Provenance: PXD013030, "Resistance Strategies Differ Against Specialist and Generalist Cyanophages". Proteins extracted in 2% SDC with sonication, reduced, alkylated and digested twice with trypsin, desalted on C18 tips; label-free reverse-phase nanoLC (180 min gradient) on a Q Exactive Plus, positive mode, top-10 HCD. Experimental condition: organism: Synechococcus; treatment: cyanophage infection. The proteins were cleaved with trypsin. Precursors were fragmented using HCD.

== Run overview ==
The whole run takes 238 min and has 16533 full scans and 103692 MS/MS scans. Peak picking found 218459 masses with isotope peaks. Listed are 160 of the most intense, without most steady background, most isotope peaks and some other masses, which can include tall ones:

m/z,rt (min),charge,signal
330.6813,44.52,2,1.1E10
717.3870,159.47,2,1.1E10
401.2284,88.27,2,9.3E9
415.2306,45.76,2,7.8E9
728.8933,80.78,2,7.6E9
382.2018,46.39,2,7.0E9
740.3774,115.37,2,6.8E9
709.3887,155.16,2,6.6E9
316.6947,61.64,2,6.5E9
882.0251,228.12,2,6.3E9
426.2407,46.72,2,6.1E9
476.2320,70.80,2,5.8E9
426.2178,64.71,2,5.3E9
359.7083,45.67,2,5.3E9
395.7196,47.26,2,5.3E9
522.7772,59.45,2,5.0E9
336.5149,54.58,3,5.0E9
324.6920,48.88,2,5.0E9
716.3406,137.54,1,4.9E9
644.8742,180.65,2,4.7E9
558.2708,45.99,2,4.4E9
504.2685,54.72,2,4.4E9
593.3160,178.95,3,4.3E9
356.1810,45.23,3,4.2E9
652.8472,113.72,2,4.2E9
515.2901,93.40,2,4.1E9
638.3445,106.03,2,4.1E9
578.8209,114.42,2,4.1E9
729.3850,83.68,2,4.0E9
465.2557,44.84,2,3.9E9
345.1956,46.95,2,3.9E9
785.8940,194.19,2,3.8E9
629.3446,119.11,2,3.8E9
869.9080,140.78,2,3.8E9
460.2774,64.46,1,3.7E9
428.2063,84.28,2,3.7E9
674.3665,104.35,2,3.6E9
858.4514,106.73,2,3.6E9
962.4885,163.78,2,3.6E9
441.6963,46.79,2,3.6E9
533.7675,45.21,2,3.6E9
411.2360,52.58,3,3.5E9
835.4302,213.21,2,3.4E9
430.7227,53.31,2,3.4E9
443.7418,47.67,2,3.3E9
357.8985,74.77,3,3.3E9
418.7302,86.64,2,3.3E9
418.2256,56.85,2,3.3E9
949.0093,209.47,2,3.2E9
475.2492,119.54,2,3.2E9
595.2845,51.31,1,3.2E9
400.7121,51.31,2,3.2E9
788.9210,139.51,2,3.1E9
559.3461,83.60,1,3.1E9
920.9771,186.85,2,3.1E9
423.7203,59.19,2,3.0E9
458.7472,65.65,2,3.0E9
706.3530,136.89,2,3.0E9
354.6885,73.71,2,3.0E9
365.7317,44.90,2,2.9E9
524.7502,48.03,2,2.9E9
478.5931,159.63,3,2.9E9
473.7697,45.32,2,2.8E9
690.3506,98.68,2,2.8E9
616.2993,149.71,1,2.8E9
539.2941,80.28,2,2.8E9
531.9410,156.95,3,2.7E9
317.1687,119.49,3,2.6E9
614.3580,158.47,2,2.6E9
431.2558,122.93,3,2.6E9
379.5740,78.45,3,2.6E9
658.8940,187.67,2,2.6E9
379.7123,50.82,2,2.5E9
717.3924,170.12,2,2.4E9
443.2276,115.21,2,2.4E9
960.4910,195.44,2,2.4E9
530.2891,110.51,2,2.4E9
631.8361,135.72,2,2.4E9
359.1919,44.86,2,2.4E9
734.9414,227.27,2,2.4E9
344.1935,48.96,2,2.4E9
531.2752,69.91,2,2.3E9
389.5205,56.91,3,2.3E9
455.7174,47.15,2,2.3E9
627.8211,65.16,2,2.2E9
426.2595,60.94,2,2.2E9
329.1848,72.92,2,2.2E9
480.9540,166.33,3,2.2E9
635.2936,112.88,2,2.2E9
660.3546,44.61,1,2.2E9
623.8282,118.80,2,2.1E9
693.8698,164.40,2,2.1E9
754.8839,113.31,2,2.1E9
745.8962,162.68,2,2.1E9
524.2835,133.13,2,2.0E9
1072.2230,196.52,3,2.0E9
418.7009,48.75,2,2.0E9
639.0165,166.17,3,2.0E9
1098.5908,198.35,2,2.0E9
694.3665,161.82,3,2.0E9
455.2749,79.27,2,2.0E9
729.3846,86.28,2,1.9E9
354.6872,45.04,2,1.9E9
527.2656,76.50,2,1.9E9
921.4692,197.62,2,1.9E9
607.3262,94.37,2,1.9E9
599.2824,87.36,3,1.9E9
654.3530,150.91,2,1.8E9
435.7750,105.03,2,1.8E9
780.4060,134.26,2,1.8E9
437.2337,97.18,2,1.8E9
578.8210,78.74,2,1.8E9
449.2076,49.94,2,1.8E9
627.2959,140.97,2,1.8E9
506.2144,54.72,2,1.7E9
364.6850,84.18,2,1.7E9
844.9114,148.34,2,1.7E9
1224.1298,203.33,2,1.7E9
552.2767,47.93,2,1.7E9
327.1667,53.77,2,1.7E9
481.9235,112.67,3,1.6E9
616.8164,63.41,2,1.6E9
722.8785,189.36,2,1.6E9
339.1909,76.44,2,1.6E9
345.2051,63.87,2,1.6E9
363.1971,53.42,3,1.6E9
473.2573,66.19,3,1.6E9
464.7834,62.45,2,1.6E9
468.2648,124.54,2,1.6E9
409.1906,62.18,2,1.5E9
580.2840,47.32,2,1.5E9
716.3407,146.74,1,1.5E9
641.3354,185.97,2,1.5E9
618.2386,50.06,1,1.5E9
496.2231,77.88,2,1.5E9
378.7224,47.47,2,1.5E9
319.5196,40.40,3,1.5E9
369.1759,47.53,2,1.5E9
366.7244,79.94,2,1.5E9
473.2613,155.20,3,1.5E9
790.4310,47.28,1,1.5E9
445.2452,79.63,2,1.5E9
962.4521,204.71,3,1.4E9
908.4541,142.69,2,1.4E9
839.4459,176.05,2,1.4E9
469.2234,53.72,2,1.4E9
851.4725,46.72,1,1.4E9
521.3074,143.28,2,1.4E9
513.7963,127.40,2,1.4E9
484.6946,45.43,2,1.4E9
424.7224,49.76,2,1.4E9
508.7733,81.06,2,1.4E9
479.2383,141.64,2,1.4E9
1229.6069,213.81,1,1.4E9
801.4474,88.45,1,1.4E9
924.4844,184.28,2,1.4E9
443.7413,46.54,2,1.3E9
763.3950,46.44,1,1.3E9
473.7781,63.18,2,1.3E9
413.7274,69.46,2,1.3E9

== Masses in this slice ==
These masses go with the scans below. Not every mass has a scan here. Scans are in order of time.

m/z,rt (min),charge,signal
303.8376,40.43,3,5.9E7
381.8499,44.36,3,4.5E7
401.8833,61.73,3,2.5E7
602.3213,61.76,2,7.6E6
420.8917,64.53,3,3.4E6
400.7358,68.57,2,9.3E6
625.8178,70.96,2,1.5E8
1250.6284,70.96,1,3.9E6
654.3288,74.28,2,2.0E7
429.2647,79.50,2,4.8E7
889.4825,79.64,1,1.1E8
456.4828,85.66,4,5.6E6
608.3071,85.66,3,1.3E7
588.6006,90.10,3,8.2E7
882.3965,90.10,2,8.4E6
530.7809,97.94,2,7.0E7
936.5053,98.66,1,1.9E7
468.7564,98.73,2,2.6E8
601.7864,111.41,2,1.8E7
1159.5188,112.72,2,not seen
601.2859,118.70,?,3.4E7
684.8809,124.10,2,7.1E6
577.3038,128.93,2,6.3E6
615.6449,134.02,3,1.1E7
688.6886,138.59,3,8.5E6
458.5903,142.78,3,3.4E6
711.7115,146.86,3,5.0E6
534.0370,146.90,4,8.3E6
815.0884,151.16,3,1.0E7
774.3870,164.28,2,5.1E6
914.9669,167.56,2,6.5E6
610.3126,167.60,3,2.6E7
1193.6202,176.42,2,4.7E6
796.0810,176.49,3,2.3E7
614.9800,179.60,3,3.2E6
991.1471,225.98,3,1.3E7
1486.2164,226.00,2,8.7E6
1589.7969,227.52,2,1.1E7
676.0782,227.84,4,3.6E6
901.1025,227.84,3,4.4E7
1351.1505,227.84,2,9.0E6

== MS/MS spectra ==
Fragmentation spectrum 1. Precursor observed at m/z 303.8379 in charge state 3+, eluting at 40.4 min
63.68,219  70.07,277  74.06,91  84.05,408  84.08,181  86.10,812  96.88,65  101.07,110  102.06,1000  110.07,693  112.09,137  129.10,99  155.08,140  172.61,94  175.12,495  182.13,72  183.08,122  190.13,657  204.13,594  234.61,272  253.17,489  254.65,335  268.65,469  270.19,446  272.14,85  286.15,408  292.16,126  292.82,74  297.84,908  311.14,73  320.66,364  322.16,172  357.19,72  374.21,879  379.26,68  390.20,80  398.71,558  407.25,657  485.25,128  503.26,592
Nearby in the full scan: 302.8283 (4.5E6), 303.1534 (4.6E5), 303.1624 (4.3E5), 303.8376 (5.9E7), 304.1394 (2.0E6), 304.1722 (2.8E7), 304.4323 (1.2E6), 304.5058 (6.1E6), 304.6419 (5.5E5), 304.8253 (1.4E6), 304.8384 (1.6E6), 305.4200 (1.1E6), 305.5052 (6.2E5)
Fragment ions: 102.06 imm E; 297.84 p-18^3; 86.10 imm L/I; 110.07 imm H; 407.25 b3; 204.13 b3^2; 503.26 y4; 175.12 y1; 253.17 b2-17; 270.19 b2; 84.05 imm E-18; 286.15 y2-18; 320.66 y5^2; 112.09 imm R-17; 485.25 y4-18; 101.07 imm Q; 379.26 a3
Candidates, best first: {"RIHAQER": 0.70}

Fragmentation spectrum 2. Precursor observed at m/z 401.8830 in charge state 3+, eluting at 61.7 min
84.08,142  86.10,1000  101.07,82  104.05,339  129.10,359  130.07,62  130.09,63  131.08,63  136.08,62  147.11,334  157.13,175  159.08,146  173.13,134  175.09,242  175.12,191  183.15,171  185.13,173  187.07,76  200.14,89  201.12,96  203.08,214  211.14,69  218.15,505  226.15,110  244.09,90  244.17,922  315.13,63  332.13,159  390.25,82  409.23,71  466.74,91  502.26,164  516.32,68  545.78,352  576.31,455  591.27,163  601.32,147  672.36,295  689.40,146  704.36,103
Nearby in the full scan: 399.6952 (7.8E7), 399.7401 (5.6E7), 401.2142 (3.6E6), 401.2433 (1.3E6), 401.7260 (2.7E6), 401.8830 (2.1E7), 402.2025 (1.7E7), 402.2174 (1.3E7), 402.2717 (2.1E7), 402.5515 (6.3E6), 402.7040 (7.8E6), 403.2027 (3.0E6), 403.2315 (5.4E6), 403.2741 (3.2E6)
Fragment ions: 86.10 imm L/I; 244.17 a3; 576.31 y5; 129.10 y1-18; 545.78 y10^2; 147.11 y1; 502.26 y9^2; 689.40 y6; 159.08 int(SA); 84.08 imm K-17; 173.13 a2; 201.12 b2; 466.74 y8^2; 244.09 int(DQ); 101.07 imm Q; 390.25 y3; 187.07 int(AD); 409.23 y7^2; 130.09 y1-17; 131.08 int(SA-28); 315.13 int(ADQ)
Candidates, best first: {"LSADQIGESRK": 0.99}

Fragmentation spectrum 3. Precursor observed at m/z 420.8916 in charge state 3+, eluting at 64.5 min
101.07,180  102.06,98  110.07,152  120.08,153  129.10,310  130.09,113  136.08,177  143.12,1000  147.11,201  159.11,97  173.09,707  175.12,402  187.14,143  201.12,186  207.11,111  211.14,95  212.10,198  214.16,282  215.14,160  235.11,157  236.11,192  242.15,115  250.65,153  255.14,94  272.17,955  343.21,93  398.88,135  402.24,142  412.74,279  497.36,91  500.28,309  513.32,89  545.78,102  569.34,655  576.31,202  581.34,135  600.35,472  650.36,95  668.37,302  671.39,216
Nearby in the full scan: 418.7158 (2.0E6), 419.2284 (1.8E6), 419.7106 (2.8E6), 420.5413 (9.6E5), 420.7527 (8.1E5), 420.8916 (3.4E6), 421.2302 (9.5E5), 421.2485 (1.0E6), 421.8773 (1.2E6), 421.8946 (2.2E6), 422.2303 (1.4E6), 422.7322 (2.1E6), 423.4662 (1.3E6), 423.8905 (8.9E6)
Fragment ions: 143.12 a1; 129.10 y1-18; 671.39 y6-18; 576.31 y5; 147.11 y1; 101.07 imm Q; 130.09 y1-17; 545.78 y10^2; 102.06 imm E
Candidates, best first: {"[Carbamidomethyl]-LSADQIGESRK": 0.30}

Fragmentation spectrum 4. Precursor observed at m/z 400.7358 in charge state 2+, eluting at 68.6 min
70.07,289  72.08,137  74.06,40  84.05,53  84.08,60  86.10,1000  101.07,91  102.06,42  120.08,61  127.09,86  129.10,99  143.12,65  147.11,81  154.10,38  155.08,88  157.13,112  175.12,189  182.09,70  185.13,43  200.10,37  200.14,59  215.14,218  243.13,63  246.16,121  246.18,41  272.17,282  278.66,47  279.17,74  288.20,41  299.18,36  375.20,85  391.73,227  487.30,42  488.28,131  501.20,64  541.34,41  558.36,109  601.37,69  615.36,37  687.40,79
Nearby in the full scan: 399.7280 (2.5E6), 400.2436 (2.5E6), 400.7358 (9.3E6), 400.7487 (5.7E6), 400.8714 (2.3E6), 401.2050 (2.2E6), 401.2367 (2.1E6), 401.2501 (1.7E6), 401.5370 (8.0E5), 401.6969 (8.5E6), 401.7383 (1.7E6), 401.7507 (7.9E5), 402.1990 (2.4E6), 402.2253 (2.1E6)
Fragment ions: 86.10 imm L/I; 391.73 p-18^2; 215.14 int(LE-28); 175.12 y1; 488.28 y4; 246.16 y2; 157.13 int(AI-28); 101.07 a1; 375.20 y3; 182.09 b2-18; 601.37 y5; 243.13 int(LE); 84.05 imm E-18; 185.13 int(AI); 102.06 imm E; 200.10 b2
Candidates, best first: {"QAILEAR": 0.80}

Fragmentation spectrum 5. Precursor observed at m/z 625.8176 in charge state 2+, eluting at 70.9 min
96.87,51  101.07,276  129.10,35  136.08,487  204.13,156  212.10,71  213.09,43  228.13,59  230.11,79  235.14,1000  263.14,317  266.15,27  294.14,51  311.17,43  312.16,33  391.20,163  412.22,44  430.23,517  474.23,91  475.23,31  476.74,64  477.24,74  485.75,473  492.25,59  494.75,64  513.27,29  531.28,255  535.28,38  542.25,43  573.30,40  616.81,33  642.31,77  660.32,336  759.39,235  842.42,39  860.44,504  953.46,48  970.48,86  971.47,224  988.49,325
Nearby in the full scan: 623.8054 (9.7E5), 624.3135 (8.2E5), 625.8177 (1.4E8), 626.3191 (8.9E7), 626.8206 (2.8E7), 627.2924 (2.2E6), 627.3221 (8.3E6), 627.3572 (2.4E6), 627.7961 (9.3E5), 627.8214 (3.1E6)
Fragment ions: 235.14 a2; 430.23 y4; 860.44 y8; 136.08 imm Y; 485.75 y9-18^2; 660.32 y6; 988.49 y9; 263.14 b2; 101.07 imm Q; 531.28 y5; 759.39 y7; 971.47 y9-17; 391.20 b3; 204.13 y2; 474.23 b4-18; 970.48 y9-18; 230.11 int(QT); 642.31 y6-18; 212.10 int(QT-18); 494.75 y9^2; 228.13 int(VQ); 492.25 b4; 412.22 y4-18; 573.30 b5-18; 842.42 y8-18; 535.28 y10-18^2; 129.10 y1-18; 616.81 p-18^2; 513.27 y5-18
Candidates, best first: {"YVQTVETPEGK": 0.99}

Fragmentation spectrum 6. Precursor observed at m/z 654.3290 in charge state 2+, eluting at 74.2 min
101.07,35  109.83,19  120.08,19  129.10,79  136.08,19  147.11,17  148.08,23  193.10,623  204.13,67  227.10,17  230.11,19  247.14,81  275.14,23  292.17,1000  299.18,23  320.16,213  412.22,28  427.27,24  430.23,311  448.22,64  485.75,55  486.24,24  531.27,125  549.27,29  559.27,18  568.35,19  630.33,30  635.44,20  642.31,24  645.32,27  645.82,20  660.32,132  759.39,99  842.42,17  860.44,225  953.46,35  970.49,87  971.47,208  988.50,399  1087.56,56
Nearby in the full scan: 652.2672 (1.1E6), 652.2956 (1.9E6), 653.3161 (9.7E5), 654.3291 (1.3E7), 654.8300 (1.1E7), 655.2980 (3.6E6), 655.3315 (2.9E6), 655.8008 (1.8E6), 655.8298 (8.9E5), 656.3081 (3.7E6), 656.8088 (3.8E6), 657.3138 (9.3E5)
Compared with scan 5, the neutral mass is about 57.02 Da heavier. The peaks in common include scan 5's y2, y4, y5, y6, y7, y8 and y9. Shifted by that mass: that scan's b2 to 320.16, b3 to 448.22, b4 to 549.27.
Fragment ions: 292.17 a2; 193.10 a1; 988.50 y9; 430.23 y4; 860.44 y8; 320.16 b2; 971.47 y9-17; 660.32 y6; 531.27 y5; 759.39 y7; 970.49 y9-18; 129.10 y1-18; 204.13 y2; 448.22 b3; 1087.56 y10; 485.75 y9-18^2; 101.07 imm Q; 630.33 b5-18; 549.27 b4; 412.22 y4-18; 645.32 p-18^2; 486.24 y9-17^2; 642.31 y6-18; 645.82 p-17^2; 230.11 int(QT); 136.08 imm Y; 147.11 y1; 842.42 y8-18; 227.10 int(PE)
Candidates, best first: {"[Carbamidomethyl]-YVQTVETPEGK": 0.80}

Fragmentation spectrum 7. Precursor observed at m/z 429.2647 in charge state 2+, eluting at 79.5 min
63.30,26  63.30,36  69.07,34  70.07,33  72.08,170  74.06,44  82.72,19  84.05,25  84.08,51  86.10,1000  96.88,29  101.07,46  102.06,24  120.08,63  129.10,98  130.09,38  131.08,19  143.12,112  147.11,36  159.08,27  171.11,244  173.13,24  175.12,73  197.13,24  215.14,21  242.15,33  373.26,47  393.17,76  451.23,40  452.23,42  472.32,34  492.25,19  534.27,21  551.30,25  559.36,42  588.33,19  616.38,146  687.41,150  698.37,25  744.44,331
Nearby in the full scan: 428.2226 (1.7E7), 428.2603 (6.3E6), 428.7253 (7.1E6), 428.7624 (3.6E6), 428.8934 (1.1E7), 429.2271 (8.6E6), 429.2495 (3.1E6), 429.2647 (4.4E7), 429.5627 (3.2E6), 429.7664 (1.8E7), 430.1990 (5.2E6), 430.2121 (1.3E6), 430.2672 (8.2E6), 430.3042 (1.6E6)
Fragment ions: 86.10 imm L/I; 744.44 y8; 171.11 b2; 72.08 imm V; 687.41 y7; 616.38 y6; 143.12 a2; 175.12 y1; 373.26 y3; 559.36 y5; 472.32 y4; 242.15 b3
Candidates, best first: {"IGAGSVVVR": 0.99}

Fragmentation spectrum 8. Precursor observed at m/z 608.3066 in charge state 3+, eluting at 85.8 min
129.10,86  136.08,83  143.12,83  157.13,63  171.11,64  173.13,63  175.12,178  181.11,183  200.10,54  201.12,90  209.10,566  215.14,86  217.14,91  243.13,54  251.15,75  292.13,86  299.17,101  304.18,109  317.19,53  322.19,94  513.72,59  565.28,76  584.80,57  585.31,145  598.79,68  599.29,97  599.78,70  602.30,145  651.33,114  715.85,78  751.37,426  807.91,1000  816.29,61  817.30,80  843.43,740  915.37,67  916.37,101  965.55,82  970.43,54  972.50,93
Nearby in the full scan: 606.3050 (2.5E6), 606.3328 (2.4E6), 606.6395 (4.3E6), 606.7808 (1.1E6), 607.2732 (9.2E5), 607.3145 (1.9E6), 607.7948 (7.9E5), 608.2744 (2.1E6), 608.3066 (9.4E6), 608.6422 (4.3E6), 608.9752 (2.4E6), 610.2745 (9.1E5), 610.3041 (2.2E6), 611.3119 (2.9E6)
Fragment ions: 807.91 y15^2; 843.43 y16^2; 209.10 b2; 751.37 y14^2; 181.11 a2; 175.12 y1; 602.30 p-18^3; 651.33 y12^2; 304.18 b3-18; 322.19 b3; 215.14 int(LE-28); 715.85 y13^2; 243.13 int(LE)
Candidates, best first: {"HAIAEAEREGALEEAAR": 0.90}

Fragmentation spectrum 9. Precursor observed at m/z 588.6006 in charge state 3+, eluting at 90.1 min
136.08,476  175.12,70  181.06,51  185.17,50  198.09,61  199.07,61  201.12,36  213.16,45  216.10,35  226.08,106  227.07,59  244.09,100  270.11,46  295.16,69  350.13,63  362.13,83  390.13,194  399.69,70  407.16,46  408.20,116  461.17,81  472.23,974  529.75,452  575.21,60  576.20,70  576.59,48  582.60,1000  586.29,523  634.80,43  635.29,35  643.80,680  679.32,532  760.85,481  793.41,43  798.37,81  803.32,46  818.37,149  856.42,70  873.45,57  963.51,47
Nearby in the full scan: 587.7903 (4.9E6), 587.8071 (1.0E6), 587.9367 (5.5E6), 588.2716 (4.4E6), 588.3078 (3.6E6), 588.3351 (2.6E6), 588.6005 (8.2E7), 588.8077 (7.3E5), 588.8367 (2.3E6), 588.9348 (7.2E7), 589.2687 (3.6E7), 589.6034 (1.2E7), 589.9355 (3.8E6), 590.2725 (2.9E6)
Fragment ions: 582.60 p-18^3; 472.23 y8^2; 643.80 y11^2; 679.32 y12^2; 586.29 y10^2; 760.85 y13^2; 136.08 imm Y; 529.75 y9^2; 390.13 b3-17; 818.37 y14^2; 408.20 y6^2; 226.08 b2-18; 244.09 b2; 798.37 y6-17; 461.17 b4-17; 576.20 b5-17; 175.12 y1; 399.69 y6-17^2; 295.16 y4^2; 350.13 int(DYA); 575.21 b5-18; 227.07 b2-17; 803.32 b7-18; 407.16 b3; 634.80 y11-18^2; 216.10 a2; 635.29 y11-17^2
Candidates, best first: {"QDYADIDGAPEERER": 0.99}

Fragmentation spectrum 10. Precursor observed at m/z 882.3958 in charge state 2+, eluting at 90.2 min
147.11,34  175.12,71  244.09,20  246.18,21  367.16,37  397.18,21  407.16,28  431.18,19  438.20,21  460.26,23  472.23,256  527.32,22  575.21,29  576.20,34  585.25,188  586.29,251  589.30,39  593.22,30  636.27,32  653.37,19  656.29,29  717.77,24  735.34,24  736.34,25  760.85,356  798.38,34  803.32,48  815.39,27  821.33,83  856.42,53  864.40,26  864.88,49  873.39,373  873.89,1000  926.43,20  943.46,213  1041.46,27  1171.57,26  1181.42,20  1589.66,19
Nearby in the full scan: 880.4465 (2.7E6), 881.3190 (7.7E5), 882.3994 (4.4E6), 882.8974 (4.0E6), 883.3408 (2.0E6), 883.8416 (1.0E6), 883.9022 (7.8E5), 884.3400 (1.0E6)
Same neutral mass as scan 9, at another charge and at about the same time. The peaks in common include that scan's b2, b3, y1, y8^2, y10^2 and y13^2.
Fragment ions: 873.89 p-17^2; 873.39 p-18^2; 760.85 y13^2; 472.23 y8^2; 586.29 y10^2; 943.46 y8; 821.33 b7; 175.12 y1; 803.32 b7-18; 589.30 y4; 798.38 y6-17; 576.20 b5-17; 593.22 b5; 575.21 b5-18; 407.16 b3; 815.39 y6; 1041.46 y9-17; 1171.57 y10; 460.26 y3; 926.43 y8-17; 244.09 b2; 1589.66 b14
Candidates, best first: {"QDYADIDGAPEERER": 0.99}
Apparently also in the isolation window: FSGDDDSQEEAPGPDAE (2+), giving 431.18 y4; 585.25 y6; 656.29 y7; 1181.42 b11

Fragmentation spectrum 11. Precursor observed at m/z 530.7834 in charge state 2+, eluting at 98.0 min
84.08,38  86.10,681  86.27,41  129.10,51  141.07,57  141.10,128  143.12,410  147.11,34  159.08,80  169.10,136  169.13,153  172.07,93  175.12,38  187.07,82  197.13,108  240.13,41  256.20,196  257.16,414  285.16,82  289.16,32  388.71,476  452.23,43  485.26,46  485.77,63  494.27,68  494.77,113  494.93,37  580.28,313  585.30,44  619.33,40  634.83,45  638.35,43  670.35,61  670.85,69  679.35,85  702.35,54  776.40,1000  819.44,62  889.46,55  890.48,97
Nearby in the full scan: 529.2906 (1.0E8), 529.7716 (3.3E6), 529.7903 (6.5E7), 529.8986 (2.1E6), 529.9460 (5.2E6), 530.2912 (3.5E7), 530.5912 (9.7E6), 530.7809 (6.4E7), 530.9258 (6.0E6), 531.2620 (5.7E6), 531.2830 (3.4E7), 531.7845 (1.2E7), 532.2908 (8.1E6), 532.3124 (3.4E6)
Fragment ions: 776.40 y8; 86.10 imm L/I; 388.71 y8^2; 257.16 a4; 580.28 y6; 169.13 int(PV-28); 197.13 int(PV); 172.07 b3; 679.35 y7; 285.16 b4; 452.23 y4; 175.12 y1; 289.16 y3
Candidates, best first: {"GGGLPVGAYGGR": 0.99}

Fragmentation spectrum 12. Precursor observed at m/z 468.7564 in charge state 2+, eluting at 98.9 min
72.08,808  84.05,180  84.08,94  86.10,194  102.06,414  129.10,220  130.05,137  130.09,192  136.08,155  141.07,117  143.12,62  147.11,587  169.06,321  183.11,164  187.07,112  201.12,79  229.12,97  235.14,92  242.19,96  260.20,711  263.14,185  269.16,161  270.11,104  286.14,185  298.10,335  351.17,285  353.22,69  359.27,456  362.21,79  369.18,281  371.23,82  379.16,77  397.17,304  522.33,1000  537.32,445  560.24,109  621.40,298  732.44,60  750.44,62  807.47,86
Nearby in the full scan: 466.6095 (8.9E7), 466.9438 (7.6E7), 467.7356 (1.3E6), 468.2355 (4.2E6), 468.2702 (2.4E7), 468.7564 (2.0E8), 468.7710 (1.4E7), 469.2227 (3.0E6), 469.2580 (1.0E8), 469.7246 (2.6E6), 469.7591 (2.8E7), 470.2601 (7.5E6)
Fragment ions: 522.33 y4; 72.08 imm V; 260.20 y2; 147.11 y1; 359.27 y3; 102.06 a1; 298.10 b3-18; 169.06 b2-18; 397.17 b4-18; 621.40 y5; 129.10 y1-18; 86.10 imm L/I; 130.09 y1-17; 263.14 int(VY); 286.14 int(GEV); 84.05 imm E-18; 136.08 imm Y; 187.07 b2; 560.24 b5-18; 229.12 int(EV); 242.19 y2-18; 84.08 imm K-17; 235.14 int(VY-28); 807.47 y7; 201.12 int(EV-28); 362.21 int(VYV); 750.44 y6
Candidates, best first: {"EGEVYVLK": 0.99}

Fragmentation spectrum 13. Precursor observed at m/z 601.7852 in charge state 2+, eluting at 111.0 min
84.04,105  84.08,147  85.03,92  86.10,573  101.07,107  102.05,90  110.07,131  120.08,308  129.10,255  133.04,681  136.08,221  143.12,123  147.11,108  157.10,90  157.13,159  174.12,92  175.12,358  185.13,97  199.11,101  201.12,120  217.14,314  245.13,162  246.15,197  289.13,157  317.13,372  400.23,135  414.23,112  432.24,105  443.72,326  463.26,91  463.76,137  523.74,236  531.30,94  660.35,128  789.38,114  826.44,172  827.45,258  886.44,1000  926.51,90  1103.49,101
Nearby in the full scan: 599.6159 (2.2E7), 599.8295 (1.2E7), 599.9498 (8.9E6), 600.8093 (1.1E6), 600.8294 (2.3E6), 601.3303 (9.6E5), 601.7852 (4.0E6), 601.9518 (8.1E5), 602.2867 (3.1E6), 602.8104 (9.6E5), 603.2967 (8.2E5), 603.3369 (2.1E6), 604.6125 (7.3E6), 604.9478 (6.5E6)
Fragment ions: 886.44 y7; 133.04 imm C(cam); 317.13 b3; 175.12 y1; 443.72 y7^2; 129.10 a2; 523.74 y8^2; 289.13 a3; 660.35 y5; 789.38 y6; 414.23 y3-18; 432.24 y3; 84.04 imm E-18; 1103.49 y9; 531.30 y4; 157.10 b2; 102.05 imm E
Candidates, best first: {"VGC[Carbamidomethyl]PEEVAWR": 0.99}

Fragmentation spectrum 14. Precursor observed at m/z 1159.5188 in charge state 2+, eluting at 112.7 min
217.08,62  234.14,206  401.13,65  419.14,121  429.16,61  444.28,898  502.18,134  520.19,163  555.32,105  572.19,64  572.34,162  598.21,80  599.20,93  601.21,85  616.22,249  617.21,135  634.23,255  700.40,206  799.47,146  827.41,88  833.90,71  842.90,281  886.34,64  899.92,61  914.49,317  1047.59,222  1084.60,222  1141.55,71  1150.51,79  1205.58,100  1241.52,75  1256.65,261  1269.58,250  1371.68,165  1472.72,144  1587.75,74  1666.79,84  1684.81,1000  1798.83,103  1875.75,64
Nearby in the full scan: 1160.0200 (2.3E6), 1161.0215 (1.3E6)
Fragment ions: 1684.81 y16; 444.28 y4; 914.49 y8; 842.90 y16^2; 1256.65 y12; 634.23 b6; 616.22 b6-18; 1084.60 y10; 700.40 y6; 234.14 y2; 1371.68 y13; 520.19 b5; 572.34 y5; 799.47 y7; 1472.72 y14; 617.21 b6-17; 502.18 b5-18; 419.14 b4; 555.32 y5-17; 1798.83 y17; 601.21 int(PDTDGD); 1666.79 y16-18; 1150.51 p-18^2; 1587.75 y15; 833.90 y16-18^2; 401.13 b4-18; 217.08 int(DT); 429.16 int(PDTD); 899.92 y17^2
Candidates, best first: {"SDTDTNPDTDGDGIDVQQPISK": 0.99}

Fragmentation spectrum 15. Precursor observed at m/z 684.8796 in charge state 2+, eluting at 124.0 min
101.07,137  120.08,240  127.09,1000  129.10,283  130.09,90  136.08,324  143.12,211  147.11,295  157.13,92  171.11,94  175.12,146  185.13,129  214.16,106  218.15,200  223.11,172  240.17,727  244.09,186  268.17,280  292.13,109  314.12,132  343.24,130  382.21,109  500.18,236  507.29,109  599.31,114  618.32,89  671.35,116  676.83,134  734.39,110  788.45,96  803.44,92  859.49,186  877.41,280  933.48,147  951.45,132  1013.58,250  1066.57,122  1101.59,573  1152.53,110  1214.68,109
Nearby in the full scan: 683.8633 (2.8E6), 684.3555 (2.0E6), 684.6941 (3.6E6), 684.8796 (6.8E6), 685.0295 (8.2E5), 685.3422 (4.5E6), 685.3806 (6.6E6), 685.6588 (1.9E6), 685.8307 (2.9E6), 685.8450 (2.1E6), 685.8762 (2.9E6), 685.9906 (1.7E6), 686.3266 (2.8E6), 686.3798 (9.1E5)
Fragment ions: 240.17 a3; 1101.59 y10; 147.11 y1; 129.10 y1-18; 268.17 b3; 859.49 y8; 933.48 b9-18; 101.07 imm Q; 382.21 b4; 788.45 y7; 130.09 y1-17
Candidates, best first: {"APVNQAEIQASIK": 0.40}

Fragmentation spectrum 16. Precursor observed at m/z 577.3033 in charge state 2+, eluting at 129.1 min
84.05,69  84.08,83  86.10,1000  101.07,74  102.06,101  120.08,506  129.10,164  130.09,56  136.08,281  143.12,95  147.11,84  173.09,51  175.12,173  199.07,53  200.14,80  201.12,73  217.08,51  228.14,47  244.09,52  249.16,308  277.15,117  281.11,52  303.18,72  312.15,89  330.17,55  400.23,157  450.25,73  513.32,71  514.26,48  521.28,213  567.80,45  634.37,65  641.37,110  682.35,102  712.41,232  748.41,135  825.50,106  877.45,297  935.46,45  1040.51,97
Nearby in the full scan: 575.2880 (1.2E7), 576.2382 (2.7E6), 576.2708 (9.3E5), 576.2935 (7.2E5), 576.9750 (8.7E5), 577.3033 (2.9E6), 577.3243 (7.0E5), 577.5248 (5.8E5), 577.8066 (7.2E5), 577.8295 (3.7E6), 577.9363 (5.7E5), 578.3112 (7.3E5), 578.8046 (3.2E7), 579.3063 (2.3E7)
Fragment ions: 86.10 imm L/I; 120.08 imm F; 249.16 a2; 877.45 y8; 136.08 imm Y; 521.28 y5; 175.12 y1; 748.41 y7; 277.15 b2; 102.06 imm E; 1040.51 y9; 200.14 int(NI-28); 450.25 y4; 303.18 y3; 84.05 imm E-18; 634.37 y6; 244.09 int(EN); 228.14 int(NI)
Candidates, best first: {"IYENIAFGAR": 0.99}

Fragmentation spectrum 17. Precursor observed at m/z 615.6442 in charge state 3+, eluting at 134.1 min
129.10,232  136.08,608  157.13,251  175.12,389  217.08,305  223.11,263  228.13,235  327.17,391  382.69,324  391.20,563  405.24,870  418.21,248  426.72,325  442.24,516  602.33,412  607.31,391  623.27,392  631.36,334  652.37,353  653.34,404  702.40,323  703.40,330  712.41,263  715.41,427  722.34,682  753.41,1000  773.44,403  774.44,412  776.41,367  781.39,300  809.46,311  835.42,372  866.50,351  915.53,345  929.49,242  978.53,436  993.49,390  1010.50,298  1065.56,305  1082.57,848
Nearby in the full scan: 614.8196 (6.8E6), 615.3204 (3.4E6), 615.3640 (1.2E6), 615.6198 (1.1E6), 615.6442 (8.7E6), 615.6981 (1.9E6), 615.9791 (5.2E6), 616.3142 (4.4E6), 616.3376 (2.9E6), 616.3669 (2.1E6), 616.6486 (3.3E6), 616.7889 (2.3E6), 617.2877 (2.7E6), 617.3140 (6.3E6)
Fragment ions: 722.34 y6; 391.20 b7^2; 442.24 b4; 653.34 b6; 623.27 y5; 327.17 b6^2; 993.49 y9; 835.42 y7; 426.72 b8^2; 382.69 b7-17^2; 781.39 b7; 1010.50 b10; 929.49 y9-64; 129.10 y1-18
Candidates, best first: {"GRLDPNQASALVDDVM[Oxidation]K": 0.90}

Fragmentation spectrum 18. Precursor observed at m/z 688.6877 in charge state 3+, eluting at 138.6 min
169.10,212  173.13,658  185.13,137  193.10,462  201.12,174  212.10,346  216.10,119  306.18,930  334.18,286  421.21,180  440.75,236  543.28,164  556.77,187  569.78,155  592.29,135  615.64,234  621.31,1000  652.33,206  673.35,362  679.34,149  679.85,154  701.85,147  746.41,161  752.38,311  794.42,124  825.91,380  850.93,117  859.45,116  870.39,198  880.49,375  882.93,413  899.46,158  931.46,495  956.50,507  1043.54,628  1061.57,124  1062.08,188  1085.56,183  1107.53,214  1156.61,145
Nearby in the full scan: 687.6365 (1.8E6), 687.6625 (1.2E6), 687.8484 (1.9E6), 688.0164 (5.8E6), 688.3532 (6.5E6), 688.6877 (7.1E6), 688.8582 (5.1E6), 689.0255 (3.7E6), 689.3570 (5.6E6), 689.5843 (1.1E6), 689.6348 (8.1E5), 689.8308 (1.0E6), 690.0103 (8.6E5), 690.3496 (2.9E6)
Fragment ions: 621.31 y16^3; 173.13 a2; 931.46 y16^2; 882.93 y15^2; 825.91 y14^2; 752.38 y13^2; 652.33 y11^2; 1085.56 y9; 201.12 b2; 543.28 y9^2; 899.46 y16-64^2; 701.85 y12^2; 1156.61 y10; 850.93 y15-64^2
Candidates, best first: {"SIPNFTVM[Oxidation]APKDEAELQR at M+2": 0.90}

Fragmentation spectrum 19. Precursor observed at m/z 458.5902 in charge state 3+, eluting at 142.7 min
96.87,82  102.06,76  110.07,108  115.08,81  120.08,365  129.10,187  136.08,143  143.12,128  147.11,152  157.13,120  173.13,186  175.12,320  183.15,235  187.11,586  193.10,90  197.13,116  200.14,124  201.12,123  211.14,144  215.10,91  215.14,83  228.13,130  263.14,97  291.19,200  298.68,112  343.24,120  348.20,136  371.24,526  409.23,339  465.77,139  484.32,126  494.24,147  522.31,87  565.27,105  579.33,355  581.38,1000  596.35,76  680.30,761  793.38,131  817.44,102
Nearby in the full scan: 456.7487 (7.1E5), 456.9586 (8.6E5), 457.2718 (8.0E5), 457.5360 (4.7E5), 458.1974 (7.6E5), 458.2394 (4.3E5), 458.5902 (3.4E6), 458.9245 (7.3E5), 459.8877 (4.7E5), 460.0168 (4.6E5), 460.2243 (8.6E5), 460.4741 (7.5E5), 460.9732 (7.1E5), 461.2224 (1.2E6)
Fragment ions: 581.38 y5; 680.30 b7; 371.24 y3; 175.12 y1; 183.15 int(LP-28); 291.19 y5^2; 494.24 b5; 211.14 int(LP); 793.38 b8; 484.32 y4; 197.13 int(PV); 110.07 imm H; 565.27 b6
Candidates, best first: {"HGLADADLPLPVR": 0.99}

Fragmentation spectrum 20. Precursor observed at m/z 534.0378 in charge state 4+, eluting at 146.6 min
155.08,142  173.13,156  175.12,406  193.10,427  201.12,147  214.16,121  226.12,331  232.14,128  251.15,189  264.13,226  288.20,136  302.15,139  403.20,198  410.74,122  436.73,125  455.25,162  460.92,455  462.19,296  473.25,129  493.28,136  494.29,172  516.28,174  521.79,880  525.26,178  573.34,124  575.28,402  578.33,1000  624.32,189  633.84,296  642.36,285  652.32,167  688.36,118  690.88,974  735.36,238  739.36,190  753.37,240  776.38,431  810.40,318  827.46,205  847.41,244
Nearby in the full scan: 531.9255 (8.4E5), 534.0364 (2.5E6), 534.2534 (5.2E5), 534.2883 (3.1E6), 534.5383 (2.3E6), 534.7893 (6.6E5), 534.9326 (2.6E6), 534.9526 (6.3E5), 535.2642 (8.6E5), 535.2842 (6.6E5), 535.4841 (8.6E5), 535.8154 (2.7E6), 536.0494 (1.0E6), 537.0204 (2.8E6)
Fragment ions: 578.33 y10^2; 690.88 y12^2; 521.79 y9^2; 460.92 y12^3; 175.12 y1; 226.12 int(PQ); 633.84 y11-17^2; 642.36 y11^2; 753.37 b6; 735.36 b6-18; 251.15 b2; 624.32 a5; 652.32 b5; 173.13 int(LS-28); 201.12 int(LS); 493.28 y8^2; 436.73 y7^2; 573.34 y4
Candidates, best first: {"LHSQWTPQLGLSPDELRR": 0.99}

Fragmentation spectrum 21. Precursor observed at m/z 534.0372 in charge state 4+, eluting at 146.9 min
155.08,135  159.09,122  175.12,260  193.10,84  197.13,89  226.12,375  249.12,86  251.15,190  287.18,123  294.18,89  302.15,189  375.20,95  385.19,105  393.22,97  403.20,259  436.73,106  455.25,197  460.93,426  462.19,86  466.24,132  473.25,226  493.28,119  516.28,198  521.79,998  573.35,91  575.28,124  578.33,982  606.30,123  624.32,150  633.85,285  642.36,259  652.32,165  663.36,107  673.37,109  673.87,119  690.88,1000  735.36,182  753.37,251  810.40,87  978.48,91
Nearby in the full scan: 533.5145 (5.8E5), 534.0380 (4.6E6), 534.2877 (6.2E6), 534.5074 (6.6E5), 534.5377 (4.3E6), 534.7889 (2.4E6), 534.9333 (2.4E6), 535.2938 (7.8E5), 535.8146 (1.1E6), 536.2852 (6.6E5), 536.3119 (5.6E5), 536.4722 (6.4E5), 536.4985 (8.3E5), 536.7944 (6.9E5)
Same precursor as scan 20 and at about the same time. Shared peaks include that scan's y4, y7^2, y8^2, y9^2, y10^2, y11^2, y12^2 and y12^3.
Fragment ions: 690.88 y12^2; 521.79 y9^2; 578.33 y10^2; 460.93 y12^3; 226.12 int(PQ); 633.85 y11-17^2; 175.12 y1; 642.36 y11^2; 753.37 b6; 251.15 b2; 735.36 b6-18; 652.32 b5; 466.24 b4; 287.18 y4^2; 159.09 imm W; 493.28 y8^2; 436.73 y7^2; 385.19 int(WTP); 393.22 y6^2; 978.48 b8; 573.35 y4
Candidates, best first: {"LHSQWTPQLGLSPDELRR": 0.99}

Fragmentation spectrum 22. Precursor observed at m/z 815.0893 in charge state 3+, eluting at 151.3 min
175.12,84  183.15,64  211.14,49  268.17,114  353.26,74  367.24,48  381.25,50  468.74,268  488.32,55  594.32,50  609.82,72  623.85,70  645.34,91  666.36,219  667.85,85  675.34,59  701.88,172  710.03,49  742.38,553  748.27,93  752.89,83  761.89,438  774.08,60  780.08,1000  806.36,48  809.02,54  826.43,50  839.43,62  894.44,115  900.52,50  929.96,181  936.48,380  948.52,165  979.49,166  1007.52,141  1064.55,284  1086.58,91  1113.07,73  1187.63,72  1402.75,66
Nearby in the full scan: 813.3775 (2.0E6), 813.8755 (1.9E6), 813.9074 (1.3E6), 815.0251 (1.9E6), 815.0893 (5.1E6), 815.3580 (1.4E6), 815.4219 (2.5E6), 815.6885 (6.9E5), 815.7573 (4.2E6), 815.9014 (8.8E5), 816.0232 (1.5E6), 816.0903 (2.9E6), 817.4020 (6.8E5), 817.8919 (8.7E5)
Fragment ions: nothing assigned
Candidates, best first: unidentified

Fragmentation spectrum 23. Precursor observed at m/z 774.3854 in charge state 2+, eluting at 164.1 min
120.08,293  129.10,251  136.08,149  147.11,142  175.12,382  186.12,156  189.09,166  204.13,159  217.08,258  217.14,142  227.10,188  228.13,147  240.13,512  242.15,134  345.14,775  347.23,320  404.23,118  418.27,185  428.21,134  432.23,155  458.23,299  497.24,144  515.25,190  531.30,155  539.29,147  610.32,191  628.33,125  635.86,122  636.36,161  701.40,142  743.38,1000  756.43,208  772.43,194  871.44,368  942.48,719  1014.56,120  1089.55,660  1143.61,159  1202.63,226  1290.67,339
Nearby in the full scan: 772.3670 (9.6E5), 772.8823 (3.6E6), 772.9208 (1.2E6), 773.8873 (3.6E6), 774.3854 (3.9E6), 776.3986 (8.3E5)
Fragment ions: 743.38 y6; 345.14 b3; 942.48 y8; 1089.55 y9; 175.12 y1; 871.44 y7; 458.23 b4; 120.08 imm F; 217.08 b2; 1202.63 y10; 189.09 a2; 432.23 y3; 531.30 y4; 242.15 int(QL)
Candidates, best first: {"SEQLFAQPDVAWR at M+1": 0.99}

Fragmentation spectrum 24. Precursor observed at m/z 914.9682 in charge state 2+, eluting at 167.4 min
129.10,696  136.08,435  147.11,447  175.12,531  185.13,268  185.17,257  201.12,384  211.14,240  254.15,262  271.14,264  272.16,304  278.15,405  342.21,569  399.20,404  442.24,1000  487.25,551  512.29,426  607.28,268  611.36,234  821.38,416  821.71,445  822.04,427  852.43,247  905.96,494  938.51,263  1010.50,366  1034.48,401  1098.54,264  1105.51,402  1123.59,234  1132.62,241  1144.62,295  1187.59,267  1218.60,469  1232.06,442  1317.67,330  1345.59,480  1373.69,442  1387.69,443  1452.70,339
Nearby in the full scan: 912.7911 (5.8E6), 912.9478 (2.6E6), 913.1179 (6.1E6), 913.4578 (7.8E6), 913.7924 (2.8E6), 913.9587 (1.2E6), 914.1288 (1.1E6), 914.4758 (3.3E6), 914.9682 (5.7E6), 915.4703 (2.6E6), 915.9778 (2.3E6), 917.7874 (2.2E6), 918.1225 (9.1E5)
Compared with scan 17, this peptide measures about 15.99 Da lighter. Shared peaks include that scan's b4 and b10. Moved by the same mass: scan 17's y5 to 607.28.
Fragment ions: 442.24 b4; 129.10 y1-18; 905.96 p-18^2; 147.11 y1; 1387.69 y13; 278.15 y2; 1010.50 b10; 1452.70 b14; 272.16 int(SAL); 607.28 y5; 254.15 int(SAL-18); 852.43 b8; 1123.59 b11
Candidates, best first: {"GRLDPNQASALVDDVMK": 0.99}

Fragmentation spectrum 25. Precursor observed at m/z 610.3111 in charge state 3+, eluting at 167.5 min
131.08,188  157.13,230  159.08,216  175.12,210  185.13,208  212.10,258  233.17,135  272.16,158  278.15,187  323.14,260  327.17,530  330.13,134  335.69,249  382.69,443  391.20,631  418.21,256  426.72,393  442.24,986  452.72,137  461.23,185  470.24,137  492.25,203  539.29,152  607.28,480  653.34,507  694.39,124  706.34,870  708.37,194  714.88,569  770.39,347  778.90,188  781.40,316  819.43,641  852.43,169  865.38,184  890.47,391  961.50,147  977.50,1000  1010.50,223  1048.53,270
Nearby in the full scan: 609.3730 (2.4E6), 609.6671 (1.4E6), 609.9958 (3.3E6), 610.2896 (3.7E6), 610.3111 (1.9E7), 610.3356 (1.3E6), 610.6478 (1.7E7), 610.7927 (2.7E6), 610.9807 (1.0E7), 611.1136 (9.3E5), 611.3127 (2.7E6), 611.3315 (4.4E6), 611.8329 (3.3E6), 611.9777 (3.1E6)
Same neutral mass as scan 24, at another charge and at about the same time. The peaks in common include that scan's b4, b8, b10, y2 and y5.
Fragment ions: 977.50 y9; 442.24 b4; 706.34 y6; 819.43 y7; 391.20 b7^2; 327.17 b6^2; 653.34 b6; 607.28 y5; 382.69 b7-17^2; 426.72 b8^2; 890.47 y8; 781.40 b7; 1048.53 y10; 212.10 int(PN); 418.21 b8-17^2; 157.13 int(AL-28); 1010.50 b10; 159.08 int(AS); 185.13 int(AL); 492.25 y4; 131.08 int(AS-28); 278.15 y2; 461.23 b9-18^2; 852.43 b8; 272.16 int(SAL); 539.29 b5; 470.24 b9^2; 330.13 int(VDD)
Candidates, best first: {"GRLDPNQASALVDDVMK": 0.99}

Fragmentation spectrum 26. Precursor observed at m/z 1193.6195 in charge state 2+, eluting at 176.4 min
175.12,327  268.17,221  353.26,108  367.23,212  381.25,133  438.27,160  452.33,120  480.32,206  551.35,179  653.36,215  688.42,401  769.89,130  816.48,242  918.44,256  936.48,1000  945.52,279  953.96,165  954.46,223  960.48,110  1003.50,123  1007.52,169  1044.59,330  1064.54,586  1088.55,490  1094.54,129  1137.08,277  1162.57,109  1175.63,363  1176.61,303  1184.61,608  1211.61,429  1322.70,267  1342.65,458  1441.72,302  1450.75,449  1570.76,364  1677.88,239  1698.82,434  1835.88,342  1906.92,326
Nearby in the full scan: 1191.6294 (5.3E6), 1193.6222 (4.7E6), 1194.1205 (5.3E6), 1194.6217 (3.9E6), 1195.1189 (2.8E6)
Fragment ions: 936.48 y8; 1184.61 p-18^2; 1064.54 y10; 1088.55 y20^2; 1342.65 y12; 1450.75 b14; 1698.82 y15; 1211.61 y11; 688.42 b7; 1570.76 y14; 1175.63 b11; 1835.88 y16; 1044.59 b10; 175.12 y1; 1906.92 y17; 1441.72 y13; 945.52 b9; 1137.08 y21^2; 1322.70 b12; 918.44 y16^2; 816.48 b8; 954.46 y17^2 iso1; 268.17 b3; 653.36 y5; 367.23 int(PGLV); 480.32 b5; 551.35 b6; 1007.52 y9; 953.96 y17^2; 438.27 int(PGLVA); 381.25 b4; 1003.50 y18^2; 452.33 a5; 353.26 a4
Candidates, best first: {"LPGLVAHQEVMFGAPGETYTLR": 0.99}

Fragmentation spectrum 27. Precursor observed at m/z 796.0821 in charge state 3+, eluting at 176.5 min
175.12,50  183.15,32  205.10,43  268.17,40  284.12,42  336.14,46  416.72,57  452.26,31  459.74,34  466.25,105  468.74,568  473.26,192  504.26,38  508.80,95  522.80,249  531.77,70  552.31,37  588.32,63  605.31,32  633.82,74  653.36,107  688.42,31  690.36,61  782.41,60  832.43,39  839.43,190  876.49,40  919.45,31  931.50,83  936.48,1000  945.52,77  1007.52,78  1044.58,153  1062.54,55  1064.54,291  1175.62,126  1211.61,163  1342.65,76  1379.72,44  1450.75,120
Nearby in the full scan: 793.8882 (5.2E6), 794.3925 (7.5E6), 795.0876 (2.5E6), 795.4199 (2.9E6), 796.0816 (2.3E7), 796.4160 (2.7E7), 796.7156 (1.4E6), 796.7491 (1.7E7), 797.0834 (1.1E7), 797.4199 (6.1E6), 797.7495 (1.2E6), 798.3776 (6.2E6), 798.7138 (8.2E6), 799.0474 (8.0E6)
Same neutral mass as scan 26, in a different charge state and at about the same time. Recurring here: that scan's b14, y1, y5, y8, y9, y10, y11 and y12.
Fragment ions: 936.48 y8; 468.74 y8^2; 1064.54 y10; 522.80 b10^2; 473.26 b9^2; 839.43 y7; 1211.61 y11; 1044.58 b10; 1175.62 b11; 1450.75 b14; 653.36 y5; 1007.52 y9; 945.52 b9; 1342.65 y12; 588.32 b11^2; 690.36 b13^2; 782.41 y6; 175.12 y1; 336.14 int(MFG); 1379.72 b13; 205.10 int(FG); 284.12 int(PGE); 268.17 b3; 504.26 y9^2; 552.31 y4; 459.74 y8-18^2; 183.15 a2; 688.42 b7; 919.45 y8-17
Candidates, best first: {"LPGLVAHQEVMFGAPGETYTLR": 0.99}

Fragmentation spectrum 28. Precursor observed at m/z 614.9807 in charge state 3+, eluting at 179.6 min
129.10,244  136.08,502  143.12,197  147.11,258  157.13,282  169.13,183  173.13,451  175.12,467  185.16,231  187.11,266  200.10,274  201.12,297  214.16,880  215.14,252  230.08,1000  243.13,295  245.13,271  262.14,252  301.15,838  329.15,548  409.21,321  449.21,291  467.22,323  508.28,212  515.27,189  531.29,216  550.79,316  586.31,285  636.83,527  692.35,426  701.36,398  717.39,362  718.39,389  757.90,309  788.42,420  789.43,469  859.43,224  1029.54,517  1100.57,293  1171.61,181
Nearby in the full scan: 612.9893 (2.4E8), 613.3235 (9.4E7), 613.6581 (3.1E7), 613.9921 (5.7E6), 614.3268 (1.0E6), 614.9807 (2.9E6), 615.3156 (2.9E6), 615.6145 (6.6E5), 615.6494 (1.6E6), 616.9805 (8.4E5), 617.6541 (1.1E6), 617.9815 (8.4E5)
Fragment ions: 230.08 b3; 301.15 a4; 329.15 b4; 636.83 y12^2; 1029.54 y9; 692.35 y13-18^2; 701.36 y13^2; 409.21 y3; 550.79 y10^2; 757.90 y14^2; 243.13 int(IE); 1100.57 y10; 586.31 y11^2; 200.10 int(AAG); 147.11 y1; 215.14 int(IE-28); 262.14 y2; 129.10 y1-18; 859.43 y7; 508.28 y4; 515.27 y9^2; 1171.61 y11
Candidates, best first: {"GGDVIETAAGLDHVVFDK": 0.99}

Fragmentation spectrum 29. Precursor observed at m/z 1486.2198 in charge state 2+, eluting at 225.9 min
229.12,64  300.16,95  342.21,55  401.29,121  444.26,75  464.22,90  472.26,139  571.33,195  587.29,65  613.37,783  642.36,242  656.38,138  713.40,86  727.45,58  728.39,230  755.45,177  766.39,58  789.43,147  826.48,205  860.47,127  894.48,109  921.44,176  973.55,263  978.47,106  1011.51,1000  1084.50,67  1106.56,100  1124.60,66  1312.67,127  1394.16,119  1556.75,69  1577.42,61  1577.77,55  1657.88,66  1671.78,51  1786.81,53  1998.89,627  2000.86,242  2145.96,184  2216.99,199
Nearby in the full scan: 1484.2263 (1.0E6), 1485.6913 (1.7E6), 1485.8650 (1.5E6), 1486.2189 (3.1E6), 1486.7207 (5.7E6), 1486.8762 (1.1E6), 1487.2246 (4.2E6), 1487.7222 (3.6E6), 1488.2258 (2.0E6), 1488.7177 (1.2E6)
Fragment ions: 1011.51 y9; 613.37 y5; 1998.89 y18; 973.55 b10; 728.39 y6; 826.48 b9; 2216.99 y20; 571.33 int(PLGGFV); 2145.96 y19; 755.45 b8; 472.26 int(PLGGF); 656.38 b7; 1312.67 y12; 401.29 y3; 1394.16 y26^2; 1556.75 y14; 1124.60 y10; 229.12 int(DL); 727.45 a8; 1786.81 y16; 1671.78 y15
Candidates, best first: {"ALPLGGFVAFPDDDEDSTIPADDPDLLR": 0.99}

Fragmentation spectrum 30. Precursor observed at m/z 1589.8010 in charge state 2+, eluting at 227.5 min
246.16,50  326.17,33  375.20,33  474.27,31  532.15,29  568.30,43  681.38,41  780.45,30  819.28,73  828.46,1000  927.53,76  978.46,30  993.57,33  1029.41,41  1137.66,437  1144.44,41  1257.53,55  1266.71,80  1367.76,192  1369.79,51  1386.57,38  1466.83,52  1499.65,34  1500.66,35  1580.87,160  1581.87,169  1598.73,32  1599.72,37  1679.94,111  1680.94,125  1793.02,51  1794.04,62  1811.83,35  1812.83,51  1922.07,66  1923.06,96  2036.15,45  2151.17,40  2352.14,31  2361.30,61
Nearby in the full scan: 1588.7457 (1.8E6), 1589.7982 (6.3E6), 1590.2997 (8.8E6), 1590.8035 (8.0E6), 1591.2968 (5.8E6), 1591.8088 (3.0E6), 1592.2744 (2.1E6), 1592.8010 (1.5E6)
Fragment ions: 828.46 y8; 1137.66 y11; 1367.76 y13; 1581.87 y15 iso1; 1580.87 y15; 1680.94 y16 iso1; 1679.94 y16; 1923.06 y18 iso1; 1266.71 y12; 927.53 y9; 819.28 b7; 1922.07 y18; 1257.53 b11; 1466.83 y14; 1793.02 y17; 1812.83 b16 iso1; 246.16 y2; 568.30 int(PLDIE); 681.38 int(PLDIEI); 1029.41 b9; 1144.44 b10; 1386.57 b12; 1599.72 b14 iso1; 1811.83 b16; 1500.66 b13 iso1; 1499.65 b13; 326.17 int(DPL); 375.20 y3; 1598.73 b14; 474.27 y4
Candidates, best first: {"TWDEDGDPLDIEIVNVTEPLVPGSIVEAR": 0.99}

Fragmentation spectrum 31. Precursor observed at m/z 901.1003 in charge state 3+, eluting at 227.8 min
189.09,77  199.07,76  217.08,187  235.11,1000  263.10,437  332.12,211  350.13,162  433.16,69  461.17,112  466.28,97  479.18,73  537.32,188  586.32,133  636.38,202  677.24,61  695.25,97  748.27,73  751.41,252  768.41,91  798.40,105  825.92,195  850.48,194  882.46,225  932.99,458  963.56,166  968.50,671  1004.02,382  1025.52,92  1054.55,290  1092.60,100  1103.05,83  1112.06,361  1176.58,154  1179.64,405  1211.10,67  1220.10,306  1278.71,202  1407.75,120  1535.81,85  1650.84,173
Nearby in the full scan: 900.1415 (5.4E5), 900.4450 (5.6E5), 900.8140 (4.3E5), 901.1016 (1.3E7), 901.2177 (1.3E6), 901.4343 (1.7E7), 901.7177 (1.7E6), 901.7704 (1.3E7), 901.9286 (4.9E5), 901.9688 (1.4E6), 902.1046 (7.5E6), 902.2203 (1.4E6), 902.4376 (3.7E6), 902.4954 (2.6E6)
Fragment ions: 235.11 a2; 968.50 y17^2; 932.99 y16^2; 263.10 b2; 1179.64 y10; 1004.02 y18^2; 1112.06 y20^2; 1220.10 y22^2; 1054.55 y19^2; 751.41 y6; 882.46 y15^2; 636.38 y5; 1278.71 y11; 825.92 y14^2; 850.48 y7; 537.32 y4; 217.08 int(SE); 1650.84 y14; 963.56 y8; 350.13 b3; 1176.58 y21^2; 1407.75 y12; 461.17 b4-18; 1092.60 y9; 466.28 y3; 695.25 b6; 768.41 y13^2; 1535.81 y13; 1103.05 y20-18^2; 189.09 int(SE-28); 199.07 int(SE-18); 748.27 b7-18; 479.18 b4; 433.16 int(SEDT); 1211.10 y22-18^2; 677.24 b6-18
Candidates, best first: {"DFSEDTAATIDQEVSELVDVAYKR": 0.99}

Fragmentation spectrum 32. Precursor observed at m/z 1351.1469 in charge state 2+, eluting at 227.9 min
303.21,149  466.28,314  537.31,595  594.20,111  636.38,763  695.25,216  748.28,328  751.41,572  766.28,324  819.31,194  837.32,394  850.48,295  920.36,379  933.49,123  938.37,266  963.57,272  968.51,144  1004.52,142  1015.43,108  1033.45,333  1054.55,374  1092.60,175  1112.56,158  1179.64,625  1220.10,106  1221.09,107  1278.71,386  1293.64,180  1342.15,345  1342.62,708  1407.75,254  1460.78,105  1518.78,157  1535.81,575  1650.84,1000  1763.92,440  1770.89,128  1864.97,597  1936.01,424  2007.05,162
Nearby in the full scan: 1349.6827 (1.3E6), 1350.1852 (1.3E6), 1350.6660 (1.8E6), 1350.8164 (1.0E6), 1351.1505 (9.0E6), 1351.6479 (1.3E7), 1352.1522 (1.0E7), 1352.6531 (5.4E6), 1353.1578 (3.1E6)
Same neutral mass as scan 31, at another charge and at about the same time. Shared peaks include scan 31's y10, y11, y12, y13, y14, y17^2, y19^2 and y22^2.
Fragment ions: 1650.84 y14; 636.38 y5; 1342.62 p-17^2; 1179.64 y10; 1864.97 y16; 537.31 y4; 1535.81 y13; 751.41 y6; 1763.92 y15; 1936.01 y17; 837.32 b8; 1278.71 y11; 920.36 b9-18; 1054.55 y19^2; 1342.15 p-18^2; 1033.45 b10-18; 748.28 b7-18; 766.28 b7; 466.28 y3; 850.48 y7; 963.57 y8; 938.37 b9; 1407.75 y12; 695.25 b6; 819.31 b8-18; 1293.64 y23^2; 1092.60 y9; 2007.05 y18; 1518.78 y13-17; 303.21 y2; 968.51 y17^2; 594.20 b5; 1220.10 y22^2
Candidates, best first: {"DFSEDTAATIDQEVSELVDVAYKR": 0.99}

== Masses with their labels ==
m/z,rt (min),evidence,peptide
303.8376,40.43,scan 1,RIHAQER (uncertain)
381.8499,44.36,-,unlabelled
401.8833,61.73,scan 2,LSADQIGESRK
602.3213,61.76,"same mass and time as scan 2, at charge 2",LSADQIGESRK
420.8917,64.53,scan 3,[Carbamidomethyl]-LSADQIGESRK (only a guess)
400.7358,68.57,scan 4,QAILEAR (uncertain)
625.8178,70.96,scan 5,YVQTVETPEGK
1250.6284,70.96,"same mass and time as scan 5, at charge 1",YVQTVETPEGK
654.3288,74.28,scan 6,[Carbamidomethyl]-YVQTVETPEGK (uncertain)
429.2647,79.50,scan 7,IGAGSVVVR
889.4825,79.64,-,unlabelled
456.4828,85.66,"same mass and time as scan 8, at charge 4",HAIAEAEREGALEEAAR
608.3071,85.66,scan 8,HAIAEAEREGALEEAAR
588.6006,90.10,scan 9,QDYADIDGAPEERER
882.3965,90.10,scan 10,QDYADIDGAPEERER
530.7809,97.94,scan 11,GGGLPVGAYGGR
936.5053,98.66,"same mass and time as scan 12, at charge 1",EGEVYVLK
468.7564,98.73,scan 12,EGEVYVLK
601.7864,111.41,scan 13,VGC[Carbamidomethyl]PEEVAWR
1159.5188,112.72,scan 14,SDTDTNPDTDGDGIDVQQPISK
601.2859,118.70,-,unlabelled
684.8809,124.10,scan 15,APVNQAEIQASIK (only a guess)
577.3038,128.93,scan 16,IYENIAFGAR
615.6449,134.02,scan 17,GRLDPNQASALVDDVM[Oxidation]K
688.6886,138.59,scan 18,SIPNFTVM[Oxidation]APKDEAELQR at M+2
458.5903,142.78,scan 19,HGLADADLPLPVR
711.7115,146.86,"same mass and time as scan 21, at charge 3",LHSQWTPQLGLSPDELRR
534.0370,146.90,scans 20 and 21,LHSQWTPQLGLSPDELRR
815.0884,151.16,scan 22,unlabelled
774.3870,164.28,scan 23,SEQLFAQPDVAWR at M+1
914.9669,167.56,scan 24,GRLDPNQASALVDDVMK
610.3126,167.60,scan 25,GRLDPNQASALVDDVMK
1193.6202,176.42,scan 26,LPGLVAHQEVMFGAPGETYTLR
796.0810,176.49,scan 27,LPGLVAHQEVMFGAPGETYTLR
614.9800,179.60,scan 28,GGDVIETAAGLDHVVFDK
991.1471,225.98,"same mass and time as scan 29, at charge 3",ALPLGGFVAFPDDDEDSTIPADDPDLLR
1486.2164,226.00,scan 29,ALPLGGFVAFPDDDEDSTIPADDPDLLR
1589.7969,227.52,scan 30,TWDEDGDPLDIEIVNVTEPLVPGSIVEAR
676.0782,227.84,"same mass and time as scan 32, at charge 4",DFSEDTAATIDQEVSELVDVAYKR
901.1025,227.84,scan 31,DFSEDTAATIDQEVSELVDVAYKR
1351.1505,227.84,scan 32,DFSEDTAATIDQEVSELVDVAYKR